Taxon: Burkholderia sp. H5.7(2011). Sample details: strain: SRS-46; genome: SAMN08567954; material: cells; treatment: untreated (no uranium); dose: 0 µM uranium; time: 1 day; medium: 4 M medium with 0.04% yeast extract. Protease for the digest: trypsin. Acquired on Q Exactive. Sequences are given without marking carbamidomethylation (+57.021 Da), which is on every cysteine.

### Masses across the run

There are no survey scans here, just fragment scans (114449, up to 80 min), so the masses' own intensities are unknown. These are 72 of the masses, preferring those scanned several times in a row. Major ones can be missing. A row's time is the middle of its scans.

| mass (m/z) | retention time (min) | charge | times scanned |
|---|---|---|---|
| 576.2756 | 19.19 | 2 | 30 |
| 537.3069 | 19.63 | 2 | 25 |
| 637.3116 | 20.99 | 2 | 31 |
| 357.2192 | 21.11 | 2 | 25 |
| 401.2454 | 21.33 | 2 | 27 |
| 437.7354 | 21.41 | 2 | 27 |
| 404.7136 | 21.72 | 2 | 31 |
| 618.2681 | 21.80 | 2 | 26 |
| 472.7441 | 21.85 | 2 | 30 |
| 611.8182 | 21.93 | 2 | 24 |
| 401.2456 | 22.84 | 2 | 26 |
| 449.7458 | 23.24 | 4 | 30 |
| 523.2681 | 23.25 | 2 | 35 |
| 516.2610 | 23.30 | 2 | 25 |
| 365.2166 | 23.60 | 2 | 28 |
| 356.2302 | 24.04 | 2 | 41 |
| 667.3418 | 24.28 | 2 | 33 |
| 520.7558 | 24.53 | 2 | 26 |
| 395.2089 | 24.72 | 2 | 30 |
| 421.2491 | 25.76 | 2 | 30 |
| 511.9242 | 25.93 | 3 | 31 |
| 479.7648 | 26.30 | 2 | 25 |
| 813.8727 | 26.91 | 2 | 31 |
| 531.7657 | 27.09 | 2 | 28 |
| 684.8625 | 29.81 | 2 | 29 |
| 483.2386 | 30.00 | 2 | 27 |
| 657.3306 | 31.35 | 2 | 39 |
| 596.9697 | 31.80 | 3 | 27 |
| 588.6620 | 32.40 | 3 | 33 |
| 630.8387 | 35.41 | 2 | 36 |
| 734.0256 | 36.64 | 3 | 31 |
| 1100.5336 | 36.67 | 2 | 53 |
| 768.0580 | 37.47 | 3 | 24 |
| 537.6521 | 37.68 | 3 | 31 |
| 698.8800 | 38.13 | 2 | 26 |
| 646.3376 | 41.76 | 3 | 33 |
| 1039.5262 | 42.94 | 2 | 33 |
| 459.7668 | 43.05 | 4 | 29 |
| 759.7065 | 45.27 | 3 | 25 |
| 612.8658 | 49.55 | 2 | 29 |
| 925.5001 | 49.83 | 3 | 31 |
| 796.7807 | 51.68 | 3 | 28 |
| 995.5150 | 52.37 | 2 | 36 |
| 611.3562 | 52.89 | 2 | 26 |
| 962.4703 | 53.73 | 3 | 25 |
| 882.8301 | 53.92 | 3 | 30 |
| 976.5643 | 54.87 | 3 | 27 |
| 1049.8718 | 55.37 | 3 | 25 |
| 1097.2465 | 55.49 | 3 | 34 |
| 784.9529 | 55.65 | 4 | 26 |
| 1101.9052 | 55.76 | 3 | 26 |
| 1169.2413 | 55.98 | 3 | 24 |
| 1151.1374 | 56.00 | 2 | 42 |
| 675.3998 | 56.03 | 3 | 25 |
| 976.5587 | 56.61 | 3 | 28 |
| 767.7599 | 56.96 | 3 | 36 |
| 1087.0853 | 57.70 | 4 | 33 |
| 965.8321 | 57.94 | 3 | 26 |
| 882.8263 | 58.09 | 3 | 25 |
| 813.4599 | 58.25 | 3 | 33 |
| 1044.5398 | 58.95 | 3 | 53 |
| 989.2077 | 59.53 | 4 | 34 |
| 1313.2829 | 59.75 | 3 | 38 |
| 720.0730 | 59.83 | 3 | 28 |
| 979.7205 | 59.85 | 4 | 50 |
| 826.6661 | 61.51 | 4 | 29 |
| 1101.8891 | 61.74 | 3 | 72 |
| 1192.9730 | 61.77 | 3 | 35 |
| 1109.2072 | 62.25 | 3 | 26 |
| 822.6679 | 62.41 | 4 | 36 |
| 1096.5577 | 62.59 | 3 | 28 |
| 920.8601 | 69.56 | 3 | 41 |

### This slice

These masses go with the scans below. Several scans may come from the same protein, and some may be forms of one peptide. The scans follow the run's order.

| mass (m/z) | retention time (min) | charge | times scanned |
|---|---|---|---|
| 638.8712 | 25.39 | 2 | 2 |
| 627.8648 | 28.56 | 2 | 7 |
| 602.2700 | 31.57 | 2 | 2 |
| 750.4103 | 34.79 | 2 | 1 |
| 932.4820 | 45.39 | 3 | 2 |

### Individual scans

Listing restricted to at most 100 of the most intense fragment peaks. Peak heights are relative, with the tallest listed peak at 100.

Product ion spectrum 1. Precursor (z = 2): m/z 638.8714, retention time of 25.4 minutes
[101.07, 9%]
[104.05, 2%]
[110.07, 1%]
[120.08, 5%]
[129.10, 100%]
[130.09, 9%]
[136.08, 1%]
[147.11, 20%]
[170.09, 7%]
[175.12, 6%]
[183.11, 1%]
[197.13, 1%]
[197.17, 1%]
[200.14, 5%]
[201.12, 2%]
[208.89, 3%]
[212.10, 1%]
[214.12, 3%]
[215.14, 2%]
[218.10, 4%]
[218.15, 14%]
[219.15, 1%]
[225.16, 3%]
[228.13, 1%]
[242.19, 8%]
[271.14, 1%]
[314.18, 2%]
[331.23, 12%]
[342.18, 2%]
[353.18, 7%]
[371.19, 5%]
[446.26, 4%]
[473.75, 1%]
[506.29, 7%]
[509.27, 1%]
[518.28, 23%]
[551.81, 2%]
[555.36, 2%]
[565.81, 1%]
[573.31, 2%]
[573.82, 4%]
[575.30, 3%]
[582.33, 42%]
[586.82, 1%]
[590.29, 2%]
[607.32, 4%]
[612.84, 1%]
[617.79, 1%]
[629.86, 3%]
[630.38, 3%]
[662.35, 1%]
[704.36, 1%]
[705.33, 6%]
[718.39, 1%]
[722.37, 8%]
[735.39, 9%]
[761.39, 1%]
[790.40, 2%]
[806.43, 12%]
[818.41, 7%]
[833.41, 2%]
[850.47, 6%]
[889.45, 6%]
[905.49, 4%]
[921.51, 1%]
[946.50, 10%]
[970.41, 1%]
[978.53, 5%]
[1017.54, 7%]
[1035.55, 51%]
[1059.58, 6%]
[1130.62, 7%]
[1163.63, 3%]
Ion assignments:
- y1 +K, 147.11
- y2 +A, 218.15
- y3 +L, 331.23
- y4 +D, 446.26
- y5 +E, 575.30
- y6 +F, 722.37
- y7 +K, 850.47
- y8 +A, 921.51
- y9 +G, 978.53
- y10 +G, 1035.55
- y10 2+, 518.28
- y11 2+ +K, 582.33
- b2 +IK, 242.19
- b6, 555.36
- b9 +FED, 946.50
- b9 2+, 473.75
- b10 +L, 1059.58
- b11 +A, 1130.62
- b11 2+, 565.81
- y1-H2O, 129.10
- y1-NH3, 130.09
- y2-H2O, 200.14
- y2-NH3, 201.12
- y6-H2O, 704.36
- y10-H2O, 1017.54
- y10-H2O 2+, 509.27
- y11-H2O 2+, 573.31
- y11-NH3 2+, 573.82
- b2-NH3, 225.16
- parent-H2O 2+, 629.86
- int. KGGA, 314.18
- immonium F, 120.08
Matches:
- IKGGAKFEDLAK (99%)
Looks chimeric with: ELQVAGATPPHR/2 at m/z 638.34, with y1 175.12, b3 371.19, y4 506.29, y7 735.39, y8 806.43, y9 905.49

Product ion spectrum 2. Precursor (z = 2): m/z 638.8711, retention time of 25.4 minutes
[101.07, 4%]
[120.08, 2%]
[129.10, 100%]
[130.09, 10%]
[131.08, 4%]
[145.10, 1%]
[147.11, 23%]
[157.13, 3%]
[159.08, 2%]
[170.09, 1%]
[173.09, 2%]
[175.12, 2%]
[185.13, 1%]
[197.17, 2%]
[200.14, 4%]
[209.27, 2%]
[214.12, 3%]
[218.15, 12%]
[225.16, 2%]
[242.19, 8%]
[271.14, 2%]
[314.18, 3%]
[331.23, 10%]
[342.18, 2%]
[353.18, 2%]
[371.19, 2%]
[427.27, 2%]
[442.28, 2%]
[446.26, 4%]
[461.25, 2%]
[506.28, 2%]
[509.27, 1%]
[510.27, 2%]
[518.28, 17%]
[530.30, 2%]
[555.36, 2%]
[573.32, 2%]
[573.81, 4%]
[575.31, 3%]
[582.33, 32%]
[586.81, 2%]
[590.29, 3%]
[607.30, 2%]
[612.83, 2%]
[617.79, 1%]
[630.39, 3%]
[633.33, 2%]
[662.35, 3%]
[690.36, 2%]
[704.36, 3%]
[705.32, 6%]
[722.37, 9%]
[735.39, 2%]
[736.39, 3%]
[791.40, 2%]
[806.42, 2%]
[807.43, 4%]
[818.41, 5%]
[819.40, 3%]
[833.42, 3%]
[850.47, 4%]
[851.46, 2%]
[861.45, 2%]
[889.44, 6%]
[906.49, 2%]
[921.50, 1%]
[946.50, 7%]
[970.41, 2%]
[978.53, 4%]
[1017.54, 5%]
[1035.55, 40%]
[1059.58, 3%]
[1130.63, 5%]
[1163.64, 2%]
The same precursor as scan 1 and at about the same time. Shared peaks include that scan's y5, y6, y7, y8, y9, y10, y10 2+ and y11 2+.
Ion assignments:
- y1 +K, 147.11
- y2 +A, 218.15
- y3 +L, 331.23
- y4 +D, 446.26
- y5 +E, 575.31
- y6 +F, 722.37
- y7 +K, 850.47
- y8 +A, 921.50
- y8 2+, 461.25
- y9 +G, 978.53
- y10 +G, 1035.55
- y10 2+, 518.28
- y11 +K, 1163.64
- y11 2+, 582.33
- b2 +IK, 242.19
- b5 +GGA, 427.27
- b6 +K, 555.36
- b9 +FED, 946.50
- b10 +L, 1059.58
- b10 2+, 530.30
- b11 +A, 1130.63
- y1-H2O, 129.10
- y1-NH3, 130.09
- y2-H2O, 200.14
- y6-H2O, 704.36
- y10-H2O, 1017.54
- y10-H2O 2+, 509.27
- y11-H2O 2+, 573.32
- y11-NH3 2+, 573.81
- b2-NH3, 225.16
- int. LA-CO, 157.13
- int. LA, 185.13
- int. KGGA, 314.18
- immonium F, 120.08
Matches:
- IKGGAKFEDLAK (99%)
Looks chimeric with: ELQVAGATPPHR/2 at m/z 638.34, with y1 175.12, b3 371.19, y4 506.28, y7 735.39, y8 806.42

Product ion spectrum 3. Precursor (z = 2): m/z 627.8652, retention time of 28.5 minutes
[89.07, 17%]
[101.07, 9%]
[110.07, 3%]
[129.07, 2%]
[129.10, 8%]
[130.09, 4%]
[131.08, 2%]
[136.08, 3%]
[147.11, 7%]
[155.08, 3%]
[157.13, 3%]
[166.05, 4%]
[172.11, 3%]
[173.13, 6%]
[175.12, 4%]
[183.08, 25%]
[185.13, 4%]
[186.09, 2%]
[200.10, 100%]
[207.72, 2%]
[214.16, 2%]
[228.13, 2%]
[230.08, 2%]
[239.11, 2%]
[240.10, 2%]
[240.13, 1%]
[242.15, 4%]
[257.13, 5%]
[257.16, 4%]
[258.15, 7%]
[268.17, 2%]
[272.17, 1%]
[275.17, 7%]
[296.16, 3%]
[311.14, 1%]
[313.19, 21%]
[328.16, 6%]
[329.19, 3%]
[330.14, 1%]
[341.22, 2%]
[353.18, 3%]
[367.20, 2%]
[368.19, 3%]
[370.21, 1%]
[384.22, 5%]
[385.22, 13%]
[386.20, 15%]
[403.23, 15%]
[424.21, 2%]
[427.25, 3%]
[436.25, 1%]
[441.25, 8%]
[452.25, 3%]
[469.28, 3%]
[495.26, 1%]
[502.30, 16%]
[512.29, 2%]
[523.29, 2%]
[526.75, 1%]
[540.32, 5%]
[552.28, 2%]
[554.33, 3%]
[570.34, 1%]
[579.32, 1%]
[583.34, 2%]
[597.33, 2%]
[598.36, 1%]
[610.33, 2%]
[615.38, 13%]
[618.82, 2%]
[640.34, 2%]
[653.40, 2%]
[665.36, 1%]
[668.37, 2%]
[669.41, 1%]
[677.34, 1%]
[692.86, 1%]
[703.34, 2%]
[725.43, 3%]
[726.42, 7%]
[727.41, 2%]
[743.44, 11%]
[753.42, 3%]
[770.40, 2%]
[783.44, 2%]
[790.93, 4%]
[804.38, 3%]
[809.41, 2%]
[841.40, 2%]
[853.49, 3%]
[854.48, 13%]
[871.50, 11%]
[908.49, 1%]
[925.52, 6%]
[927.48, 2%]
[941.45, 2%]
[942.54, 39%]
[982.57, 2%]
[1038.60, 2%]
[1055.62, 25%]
Ion assignments:
- y1 +K, 147.11
- y2 +Q, 275.17
- y3 +Q, 403.23
- y4 +V, 502.30
- y5 +L, 615.38
- y6 +Q, 743.44
- y7 +Q, 871.50
- y7 2+, 436.25
- y8 +A, 942.54
- y9 +I, 1055.62
- b2 +AQ, 200.10
- b3 +I, 313.19
- b4 +A, 384.22
- b5 +Q, 512.29
- b6 +Q, 640.34
- b7 +L, 753.42
- y1-H2O, 129.10
- y1-NH3, 130.09
- y2-H2O, 257.16
- y2-NH3, 258.15
- y3-H2O, 385.22
- y3-NH3, 386.20
- y5-NH3, 598.36
- y6-NH3, 726.42
- y7-NH3, 854.48
- y8-NH3, 925.52
- y9-NH3, 1038.60
- b2-NH3, 183.08
- b3-NH3, 296.16
- b4-NH3, 367.20
- b5-NH3, 495.26
- a2, 172.11
- a7, 725.43
- int. IA-CO, 157.13
- int. IA, 185.13
- int. QI-CO, 214.16
- int. VQ, 228.13
- int. QI, 242.15
- int. QQ, 257.13
- int. AQQ, 328.16
- int. QLV, 341.22
- int. QQL, 370.21
- int. QIAQ, 441.25
- immonium Q, 101.07
Matches:
- AQIAQQLVQQK (99%)

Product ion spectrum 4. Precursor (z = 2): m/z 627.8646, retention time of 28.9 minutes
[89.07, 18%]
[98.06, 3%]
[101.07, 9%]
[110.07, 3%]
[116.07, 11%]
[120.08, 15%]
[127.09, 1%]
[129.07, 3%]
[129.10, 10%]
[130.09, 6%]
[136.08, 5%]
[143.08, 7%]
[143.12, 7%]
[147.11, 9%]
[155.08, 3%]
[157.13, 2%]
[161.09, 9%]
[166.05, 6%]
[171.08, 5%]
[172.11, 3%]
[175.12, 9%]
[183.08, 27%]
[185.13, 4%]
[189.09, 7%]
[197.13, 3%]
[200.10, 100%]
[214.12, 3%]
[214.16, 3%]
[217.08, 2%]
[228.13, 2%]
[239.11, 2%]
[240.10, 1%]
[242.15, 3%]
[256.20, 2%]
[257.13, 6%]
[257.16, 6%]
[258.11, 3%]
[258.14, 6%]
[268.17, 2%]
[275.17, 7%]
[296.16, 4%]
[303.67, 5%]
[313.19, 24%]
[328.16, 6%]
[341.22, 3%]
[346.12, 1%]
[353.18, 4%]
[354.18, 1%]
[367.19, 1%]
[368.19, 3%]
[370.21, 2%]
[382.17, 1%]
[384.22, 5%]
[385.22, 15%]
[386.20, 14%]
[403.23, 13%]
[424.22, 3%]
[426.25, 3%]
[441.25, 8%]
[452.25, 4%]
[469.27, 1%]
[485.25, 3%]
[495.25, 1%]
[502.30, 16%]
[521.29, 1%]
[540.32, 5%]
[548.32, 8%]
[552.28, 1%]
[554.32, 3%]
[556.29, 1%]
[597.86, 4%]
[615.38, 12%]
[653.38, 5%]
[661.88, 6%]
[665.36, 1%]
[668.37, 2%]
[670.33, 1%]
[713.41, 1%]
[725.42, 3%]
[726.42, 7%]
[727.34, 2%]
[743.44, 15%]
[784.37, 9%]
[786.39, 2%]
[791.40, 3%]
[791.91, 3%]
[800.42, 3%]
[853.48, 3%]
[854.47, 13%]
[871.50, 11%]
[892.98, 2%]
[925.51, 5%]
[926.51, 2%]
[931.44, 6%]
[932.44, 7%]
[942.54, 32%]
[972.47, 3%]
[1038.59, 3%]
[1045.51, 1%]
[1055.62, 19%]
The same precursor as scan 3 and at about the same time. Shared peaks include that scan's y2, y3, y4, y5, y6, y7, y8 and y9.
Ion assignments:
- y1 +K, 147.11
- y2 +Q, 275.17
- y3 +Q, 403.23
- y4 +V, 502.30
- y5 +L, 615.38
- y6 +Q, 743.44
- y7 +Q, 871.50
- y8 +A, 942.54
- y9 +I, 1055.62
- b2 +AQ, 200.10
- b3 +I, 313.19
- b4 +A, 384.22
- y1-H2O, 129.10
- y1-NH3, 130.09
- y2-NH3, 258.14
- y3-H2O, 385.22
- y3-NH3, 386.20
- y6-NH3, 726.42
- y7-NH3, 854.47
- y8-NH3, 925.51
- y9-NH3, 1038.59
- b2-NH3, 183.08
- b3-NH3, 296.16
- b5-NH3, 495.25
- a2, 172.11
- int. IA-CO, 157.13
- int. IA, 185.13
- int. QI-CO, 214.16
- int. VQ, 228.13
- int. QI, 242.15
- int. QQ, 257.13
- int. AQQ, 328.16
- int. QLV, 341.22
- int. QQL, 370.21
- int. QIAQ, 441.25
- int. QQLV, 469.27
- immonium Q, 101.07
Matches:
- AQIAQQLVQQK (99%)

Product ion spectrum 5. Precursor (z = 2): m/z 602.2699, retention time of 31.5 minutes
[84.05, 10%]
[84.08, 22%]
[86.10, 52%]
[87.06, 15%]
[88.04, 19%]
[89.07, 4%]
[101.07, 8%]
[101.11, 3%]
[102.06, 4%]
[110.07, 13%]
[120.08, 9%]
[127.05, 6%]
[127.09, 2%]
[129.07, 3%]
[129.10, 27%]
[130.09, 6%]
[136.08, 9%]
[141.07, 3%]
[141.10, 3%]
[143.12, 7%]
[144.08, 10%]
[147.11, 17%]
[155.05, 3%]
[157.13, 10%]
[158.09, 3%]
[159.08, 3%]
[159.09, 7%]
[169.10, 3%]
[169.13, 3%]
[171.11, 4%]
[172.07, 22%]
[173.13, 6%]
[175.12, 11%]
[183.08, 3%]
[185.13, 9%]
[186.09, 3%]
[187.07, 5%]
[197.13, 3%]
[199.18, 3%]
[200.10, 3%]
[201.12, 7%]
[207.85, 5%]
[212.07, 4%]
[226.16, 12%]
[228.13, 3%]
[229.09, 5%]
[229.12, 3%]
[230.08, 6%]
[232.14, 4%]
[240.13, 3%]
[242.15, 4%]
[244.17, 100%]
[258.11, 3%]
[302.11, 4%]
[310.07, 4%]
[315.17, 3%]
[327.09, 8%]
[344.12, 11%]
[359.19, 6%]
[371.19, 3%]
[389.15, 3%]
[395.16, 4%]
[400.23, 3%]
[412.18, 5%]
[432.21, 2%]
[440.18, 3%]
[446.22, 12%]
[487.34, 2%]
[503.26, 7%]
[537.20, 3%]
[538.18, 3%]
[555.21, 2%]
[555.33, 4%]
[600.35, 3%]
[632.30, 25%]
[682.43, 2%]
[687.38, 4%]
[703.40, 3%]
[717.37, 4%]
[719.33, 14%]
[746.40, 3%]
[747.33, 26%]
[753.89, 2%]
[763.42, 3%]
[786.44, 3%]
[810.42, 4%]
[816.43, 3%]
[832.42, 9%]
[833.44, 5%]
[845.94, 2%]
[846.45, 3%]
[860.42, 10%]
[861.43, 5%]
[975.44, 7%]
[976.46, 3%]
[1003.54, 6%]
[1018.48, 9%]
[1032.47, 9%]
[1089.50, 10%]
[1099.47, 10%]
Ion assignments:
- y1 +K, 147.11
- y2 +P, 244.17
- y3 +D, 359.19
- y4 +S, 446.22
- y5 +W, 632.30
- y6 +D, 747.33
- y7 +L, 860.42
- y8 +D, 975.44
- y9 +G, 1032.47
- y10 +G, 1089.50
- b2 +NG, 172.07
- b3 +G, 229.09
- b4 +D, 344.12
- y1-H2O, 129.10
- y1-NH3, 130.09
- y2-H2O, 226.16
- b2-NH3, 155.05
- b3-NH3, 212.07
- b4-NH3, 327.09
- b5-NH3, 440.18
- b6-NH3, 555.21
- a1, 87.06
- a2, 144.08
- int. DL-CO, 201.12
- int. DL, 229.12
- int. GGD, 230.08
- int. DW, 302.11
- int. DWS, 389.15
- immonium K-NH3, 84.08
- immonium L/I, 86.10
- immonium D, 88.04
- immonium K, 101.11
- immonium W, 159.09
Matches:
- NGGDLDWSDPK (99%)

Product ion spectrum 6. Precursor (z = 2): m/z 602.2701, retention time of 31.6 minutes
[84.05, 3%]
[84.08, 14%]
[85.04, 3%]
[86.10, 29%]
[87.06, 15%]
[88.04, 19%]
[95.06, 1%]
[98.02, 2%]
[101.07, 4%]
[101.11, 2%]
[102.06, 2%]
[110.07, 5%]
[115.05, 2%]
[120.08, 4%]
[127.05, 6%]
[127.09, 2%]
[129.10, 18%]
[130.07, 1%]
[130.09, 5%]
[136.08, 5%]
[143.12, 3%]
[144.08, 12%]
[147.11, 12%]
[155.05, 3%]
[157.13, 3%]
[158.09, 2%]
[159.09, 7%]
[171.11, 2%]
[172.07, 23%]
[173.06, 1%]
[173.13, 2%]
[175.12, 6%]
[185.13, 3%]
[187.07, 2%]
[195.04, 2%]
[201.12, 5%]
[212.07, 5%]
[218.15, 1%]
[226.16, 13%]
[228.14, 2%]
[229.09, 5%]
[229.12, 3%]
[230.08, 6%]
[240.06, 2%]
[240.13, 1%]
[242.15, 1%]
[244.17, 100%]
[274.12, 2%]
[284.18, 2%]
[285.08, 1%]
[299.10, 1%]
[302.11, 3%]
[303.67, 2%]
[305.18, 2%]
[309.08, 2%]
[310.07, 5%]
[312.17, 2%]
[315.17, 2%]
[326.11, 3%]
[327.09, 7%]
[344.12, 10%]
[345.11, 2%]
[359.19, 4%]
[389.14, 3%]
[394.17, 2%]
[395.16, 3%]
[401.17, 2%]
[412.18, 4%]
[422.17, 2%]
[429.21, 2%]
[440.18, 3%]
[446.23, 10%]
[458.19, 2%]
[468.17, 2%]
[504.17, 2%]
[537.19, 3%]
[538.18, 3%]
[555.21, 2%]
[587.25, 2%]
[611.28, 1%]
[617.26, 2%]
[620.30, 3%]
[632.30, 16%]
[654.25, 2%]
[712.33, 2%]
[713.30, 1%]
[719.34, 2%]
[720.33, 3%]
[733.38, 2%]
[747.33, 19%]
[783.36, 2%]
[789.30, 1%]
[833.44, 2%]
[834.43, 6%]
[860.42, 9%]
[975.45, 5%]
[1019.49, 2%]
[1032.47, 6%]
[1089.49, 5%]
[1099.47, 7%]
The same precursor as scan 5 and at about the same time. The peaks in common include scan 5's y3, y4, y5, y6, y7, y8, y9 and y10.
Ion assignments:
- y1 +K, 147.11
- y2 +P, 244.17
- y3 +D, 359.19
- y4 +S, 446.23
- y5 +W, 632.30
- y6 +D, 747.33
- y7 +L, 860.42
- y8 +D, 975.45
- y9 +G, 1032.47
- y10 +G, 1089.49
- b2 +NG, 172.07
- b3 +G, 229.09
- b4 +D, 344.12
- y1-H2O, 129.10
- y1-NH3, 130.09
- y2-H2O, 226.16
- b2-NH3, 155.05
- b3-NH3, 212.07
- b4-H2O, 326.11
- b4-NH3, 327.09
- b5-NH3, 440.18
- b6-NH3, 555.21
- a1, 87.06
- a2, 144.08
- int. GG, 115.05
- int. GD, 173.06
- int. DL-CO, 201.12
- int. DL, 229.12
- int. GGD, 230.08
- int. WS, 274.12
- int. DW, 302.11
- int. DWS, 389.14
- int. GDLD, 401.17
- int. DWSD, 504.17
- immonium K-NH3, 84.08
- immonium L/I, 86.10
- immonium D, 88.04
- immonium K, 101.11
- immonium W, 159.09
Matches:
- NGGDLDWSDPK (99%)

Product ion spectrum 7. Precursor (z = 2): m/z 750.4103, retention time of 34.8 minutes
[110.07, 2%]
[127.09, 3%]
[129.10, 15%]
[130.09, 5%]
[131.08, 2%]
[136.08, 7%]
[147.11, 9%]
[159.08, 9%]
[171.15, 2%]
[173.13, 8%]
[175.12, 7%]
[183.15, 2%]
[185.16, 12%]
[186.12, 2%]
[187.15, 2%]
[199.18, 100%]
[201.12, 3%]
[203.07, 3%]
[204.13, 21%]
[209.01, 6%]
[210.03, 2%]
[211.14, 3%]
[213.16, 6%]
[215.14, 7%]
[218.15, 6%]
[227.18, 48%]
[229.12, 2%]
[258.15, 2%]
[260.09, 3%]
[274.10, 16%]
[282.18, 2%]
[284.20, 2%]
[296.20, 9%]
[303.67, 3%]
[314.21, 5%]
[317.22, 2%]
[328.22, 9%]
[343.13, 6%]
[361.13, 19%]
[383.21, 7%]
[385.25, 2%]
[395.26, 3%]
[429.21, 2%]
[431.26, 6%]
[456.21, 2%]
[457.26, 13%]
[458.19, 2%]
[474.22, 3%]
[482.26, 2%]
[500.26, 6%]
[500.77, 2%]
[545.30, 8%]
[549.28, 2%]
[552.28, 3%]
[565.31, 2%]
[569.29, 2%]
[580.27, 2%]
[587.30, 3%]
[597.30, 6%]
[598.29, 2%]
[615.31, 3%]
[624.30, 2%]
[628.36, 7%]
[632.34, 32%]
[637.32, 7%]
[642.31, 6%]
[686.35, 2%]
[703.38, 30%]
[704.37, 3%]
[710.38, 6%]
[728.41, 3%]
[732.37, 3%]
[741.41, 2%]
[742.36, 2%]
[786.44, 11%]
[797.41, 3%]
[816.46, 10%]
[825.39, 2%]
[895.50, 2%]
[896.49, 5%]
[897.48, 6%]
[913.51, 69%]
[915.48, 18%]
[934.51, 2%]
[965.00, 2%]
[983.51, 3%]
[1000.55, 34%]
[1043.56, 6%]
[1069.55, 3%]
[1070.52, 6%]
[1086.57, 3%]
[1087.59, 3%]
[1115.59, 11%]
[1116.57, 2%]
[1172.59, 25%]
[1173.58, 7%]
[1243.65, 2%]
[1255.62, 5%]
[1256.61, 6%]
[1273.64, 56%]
Ion assignments:
- y1 +K, 147.11
- y2 +G, 204.13
- y3 +I, 317.22
- y4 +N, 431.26
- y5 +N, 545.30
- y6 +S, 632.34
- y7 +A, 703.38
- y8 +L, 816.46
- y9 +P, 913.51
- y9 2+, 457.26
- y10 +S, 1000.55
- y10 2+, 500.77
- y12 +GD, 1172.59
- y13 +T, 1273.64
- y13 2+, 637.32
- b2 +LI, 227.18
- b3 +T, 328.22
- b4 +G, 385.25
- b6 +DS, 587.30
- b11, 1069.55
- y1-H2O, 129.10
- y1-NH3, 130.09
- y2-H2O, 186.12
- y6-NH3, 615.31
- y7-NH3, 686.35
- y9-H2O, 895.50
- y9-NH3, 896.49
- y10-NH3, 983.51
- y11-H2O 2+, 549.28
- y13-H2O, 1255.62
- y13-NH3, 1256.61
- b5-H2O, 482.26
- b6-H2O, 569.29
- a2, 199.18
- parent-H2O 2+, 741.41
- int. TG-CO, 131.08
- int. TG, 159.08
- int. PL-CO, 183.15
- int. IT-CO, 187.15
- int. DS, 203.07
- int. PL, 211.14
- int. IT, 215.14
- int. GDS, 260.09
- int. TGD, 274.10
- int. PLA, 282.18
- int. TGDS, 361.13
- int. SNNI, 429.21
- int. PLASNN, 597.30
Matches:
- LITGDSPLASNNIGK (99%)

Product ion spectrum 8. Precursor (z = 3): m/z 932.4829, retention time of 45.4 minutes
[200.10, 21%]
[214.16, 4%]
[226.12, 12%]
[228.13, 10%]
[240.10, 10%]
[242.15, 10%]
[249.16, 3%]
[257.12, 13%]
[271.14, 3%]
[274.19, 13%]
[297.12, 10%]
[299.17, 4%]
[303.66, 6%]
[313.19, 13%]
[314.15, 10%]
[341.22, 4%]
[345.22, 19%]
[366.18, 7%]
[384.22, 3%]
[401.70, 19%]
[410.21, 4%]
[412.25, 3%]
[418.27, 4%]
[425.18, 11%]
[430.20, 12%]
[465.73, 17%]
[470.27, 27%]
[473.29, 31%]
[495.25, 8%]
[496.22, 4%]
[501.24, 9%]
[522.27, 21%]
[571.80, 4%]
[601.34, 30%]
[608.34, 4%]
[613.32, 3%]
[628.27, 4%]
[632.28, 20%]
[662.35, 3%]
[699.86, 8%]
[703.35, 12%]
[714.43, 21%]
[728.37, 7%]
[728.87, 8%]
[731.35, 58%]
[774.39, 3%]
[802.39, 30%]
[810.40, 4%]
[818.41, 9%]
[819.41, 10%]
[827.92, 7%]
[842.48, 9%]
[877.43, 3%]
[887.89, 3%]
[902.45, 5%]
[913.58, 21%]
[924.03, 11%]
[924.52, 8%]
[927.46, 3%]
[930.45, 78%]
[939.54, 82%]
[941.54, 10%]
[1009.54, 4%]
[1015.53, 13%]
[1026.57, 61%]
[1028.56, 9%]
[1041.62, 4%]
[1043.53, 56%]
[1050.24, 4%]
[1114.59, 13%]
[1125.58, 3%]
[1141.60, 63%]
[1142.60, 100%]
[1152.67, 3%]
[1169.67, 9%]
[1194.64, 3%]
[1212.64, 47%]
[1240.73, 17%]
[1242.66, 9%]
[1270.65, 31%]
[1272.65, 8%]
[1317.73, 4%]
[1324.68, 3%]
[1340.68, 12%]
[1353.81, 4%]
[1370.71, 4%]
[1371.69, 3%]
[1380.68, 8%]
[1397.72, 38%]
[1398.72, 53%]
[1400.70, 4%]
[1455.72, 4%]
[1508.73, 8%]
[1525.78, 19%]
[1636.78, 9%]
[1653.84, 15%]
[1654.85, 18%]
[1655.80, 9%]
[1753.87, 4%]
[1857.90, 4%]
Ion assignments:
- y2 +VR, 274.19
- y3 +A, 345.22
- y4 +Q, 473.29
- y5 +Q, 601.34
- y6 +L, 714.43
- y7 +Q, 842.48
- y8 +P, 939.54
- y8 2+, 470.27
- y11 +TDG, 1212.64
- y12 +Q, 1340.68
- y13 +G, 1397.72
- y14 +Q, 1525.78
- y15 +Q, 1653.84
- b4, 430.20
- b5 +A, 501.24
- b6 +M, 632.28
- b7 +V, 731.35
- b7 2+, 366.18
- b8 +A, 802.39
- b8 2+, 401.70
- b9 +Q, 930.45
- b9 2+, 465.73
- b10 +L, 1043.53
- b10 2+, 522.27
- b11 +V, 1142.60
- b11 2+, 571.80
- b12 +Q, 1270.65
- b13 +Q, 1398.72
- b13 2+, 699.86
- b14 +G, 1455.72
- b14 2+, 728.37
- y11-H2O, 1194.64
- y12-NH3 2+, 662.35
- y14-NH3, 1508.73
- y15-NH3, 1636.78
- y15-H2O 2+, 818.41
- b11-NH3, 1125.58
- b13-H2O, 1380.68
- a9, 902.45
- a12, 1242.66
- int. AQ, 200.10
- int. PQ, 226.12
- int. VQ, 228.13
- int. QQ, 257.12
- int. VAQ, 299.17
- int. QQG, 314.15
- int. QLV, 341.22
- int. VAQL, 412.25
- b14 2+ iso1, 728.87
- y15 iso1, 1654.85
Matches:
- SRADAMVAQLVQQGQTDGPQLQQAVR (99%)
Looks chimeric with: QLAAQLAQQPTLAIASIK/2 at m/z 933.05, with b2 242.15, b3 313.19, y4 418.27, y12 1240.73, y13 1353.81

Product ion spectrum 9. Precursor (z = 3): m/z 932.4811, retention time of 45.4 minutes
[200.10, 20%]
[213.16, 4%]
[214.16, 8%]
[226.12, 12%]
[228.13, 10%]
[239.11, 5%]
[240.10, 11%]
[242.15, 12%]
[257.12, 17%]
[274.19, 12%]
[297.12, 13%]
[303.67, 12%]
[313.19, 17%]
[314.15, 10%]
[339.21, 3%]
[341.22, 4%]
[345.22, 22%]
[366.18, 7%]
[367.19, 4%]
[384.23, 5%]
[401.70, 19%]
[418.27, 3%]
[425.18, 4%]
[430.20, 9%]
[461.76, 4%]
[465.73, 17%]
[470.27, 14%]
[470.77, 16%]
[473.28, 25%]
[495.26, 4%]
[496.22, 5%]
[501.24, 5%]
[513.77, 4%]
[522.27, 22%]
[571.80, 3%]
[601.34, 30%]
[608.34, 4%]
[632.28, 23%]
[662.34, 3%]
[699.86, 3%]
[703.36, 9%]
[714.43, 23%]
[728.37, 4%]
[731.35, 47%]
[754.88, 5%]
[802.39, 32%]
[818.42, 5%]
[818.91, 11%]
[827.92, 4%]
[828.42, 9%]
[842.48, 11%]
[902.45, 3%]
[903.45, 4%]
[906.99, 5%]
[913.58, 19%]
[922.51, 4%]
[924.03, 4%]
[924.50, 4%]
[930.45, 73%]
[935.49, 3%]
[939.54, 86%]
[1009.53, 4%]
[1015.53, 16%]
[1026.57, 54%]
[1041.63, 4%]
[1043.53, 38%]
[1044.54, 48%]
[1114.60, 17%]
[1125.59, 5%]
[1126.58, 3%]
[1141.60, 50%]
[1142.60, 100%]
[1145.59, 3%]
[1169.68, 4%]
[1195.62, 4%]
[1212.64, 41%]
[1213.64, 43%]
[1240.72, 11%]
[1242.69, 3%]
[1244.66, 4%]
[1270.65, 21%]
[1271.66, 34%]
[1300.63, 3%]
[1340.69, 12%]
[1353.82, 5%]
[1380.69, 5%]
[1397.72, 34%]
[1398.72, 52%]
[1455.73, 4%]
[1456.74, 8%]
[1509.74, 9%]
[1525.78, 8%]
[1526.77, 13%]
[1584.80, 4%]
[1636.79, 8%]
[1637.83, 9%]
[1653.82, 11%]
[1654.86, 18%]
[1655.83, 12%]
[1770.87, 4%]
Same precursor as scan 8 and at about the same time. The peaks in common include scan 8's y7, y8, y8 2+, y11, y12, y13, y14 and y15.
Ion assignments:
- y2 +VR, 274.19
- y3 +A, 345.22
- y4 +Q, 473.28
- y5 +Q, 601.34
- y6 +L, 714.43
- y7 +Q, 842.48
- y8 +P, 939.54
- y8 2+, 470.27
- y11 +TDG, 1212.64
- y12 +Q, 1340.69
- y13 +G, 1397.72
- y14 +Q, 1525.78
- y15 +Q, 1653.82
- b4, 430.20
- b5 +A, 501.24
- b6 +M, 632.28
- b7 +V, 731.35
- b7 2+, 366.18
- b8 +A, 802.39
- b8 2+, 401.70
- b9 +Q, 930.45
- b9 2+, 465.73
- b10 +L, 1043.53
- b10 2+, 522.27
- b11 +V, 1142.60
- b11 2+, 571.80
- b12 +Q, 1270.65
- b13 +Q, 1398.72
- b13 2+, 699.86
- b14 +G, 1455.73
- b14 2+, 728.37
- y8-NH3, 922.51
- y8-NH3 2+, 461.76
- y11-NH3, 1195.62
- y12-NH3 2+, 662.34
- y14-NH3 2+, 754.88
- y15-NH3, 1636.79
- y15-H2O 2+, 818.42
- y15-NH3 2+, 818.91
- y17-H2O 2+, 924.50
- b11-NH3, 1125.59
- b13-H2O, 1380.69
- a7, 703.36
- a9, 902.45
- a10, 1015.53
- a11, 1114.60
- int. AQ, 200.10
- int. LV, 213.16
- int. PQ, 226.12
- int. VQ, 228.13
- int. QQ, 257.12
- int. QQG, 314.15
- int. PQL, 339.21
- int. QLV, 341.22
- y8 2+ iso1, 470.77
- b10 iso1, 1044.54
- y11 iso1, 1213.64
Matches:
- SRADAMVAQLVQQGQTDGPQLQQAVR (99%)
Looks chimeric with: QLAAQLAQQPTLAIASIK/2 at m/z 933.05, with b2 242.15, b3 313.19, b4 384.23, y4 418.27, y10 1041.63, y12 1240.72

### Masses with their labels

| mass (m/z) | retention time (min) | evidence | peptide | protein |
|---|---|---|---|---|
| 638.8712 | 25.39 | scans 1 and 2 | IKGGAKFEDLAK | peptidylprolyl isomerase (A0AA88Z236) |
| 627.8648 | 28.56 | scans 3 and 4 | AQIAQQLVQQK | peptidylprolyl isomerase (A0AA88Z236) |
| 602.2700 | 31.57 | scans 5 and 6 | NGGDLDWSDPK | peptidylprolyl isomerase (A0AA88Z236) |
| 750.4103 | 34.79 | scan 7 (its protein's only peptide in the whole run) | LITGDSPLASNNIGK | Protein deglycase HchA (A0AAQ0FF41) (rests on one peptide) |
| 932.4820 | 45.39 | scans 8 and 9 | SRADAMVAQLVQQGQTDGPQLQQAVR | peptidylprolyl isomerase (A0AA88Z236) |

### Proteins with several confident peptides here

- Scans 1, 2, 3, 4, 5, 6, 8 and 9: 4 peptides of peptidylprolyl isomerase (DM43_3890, A0AA88Z236, Burkholderia cepacia). These scans cover residues 36-61, 153-164, 175-185 and 235-245 of its 260 residues.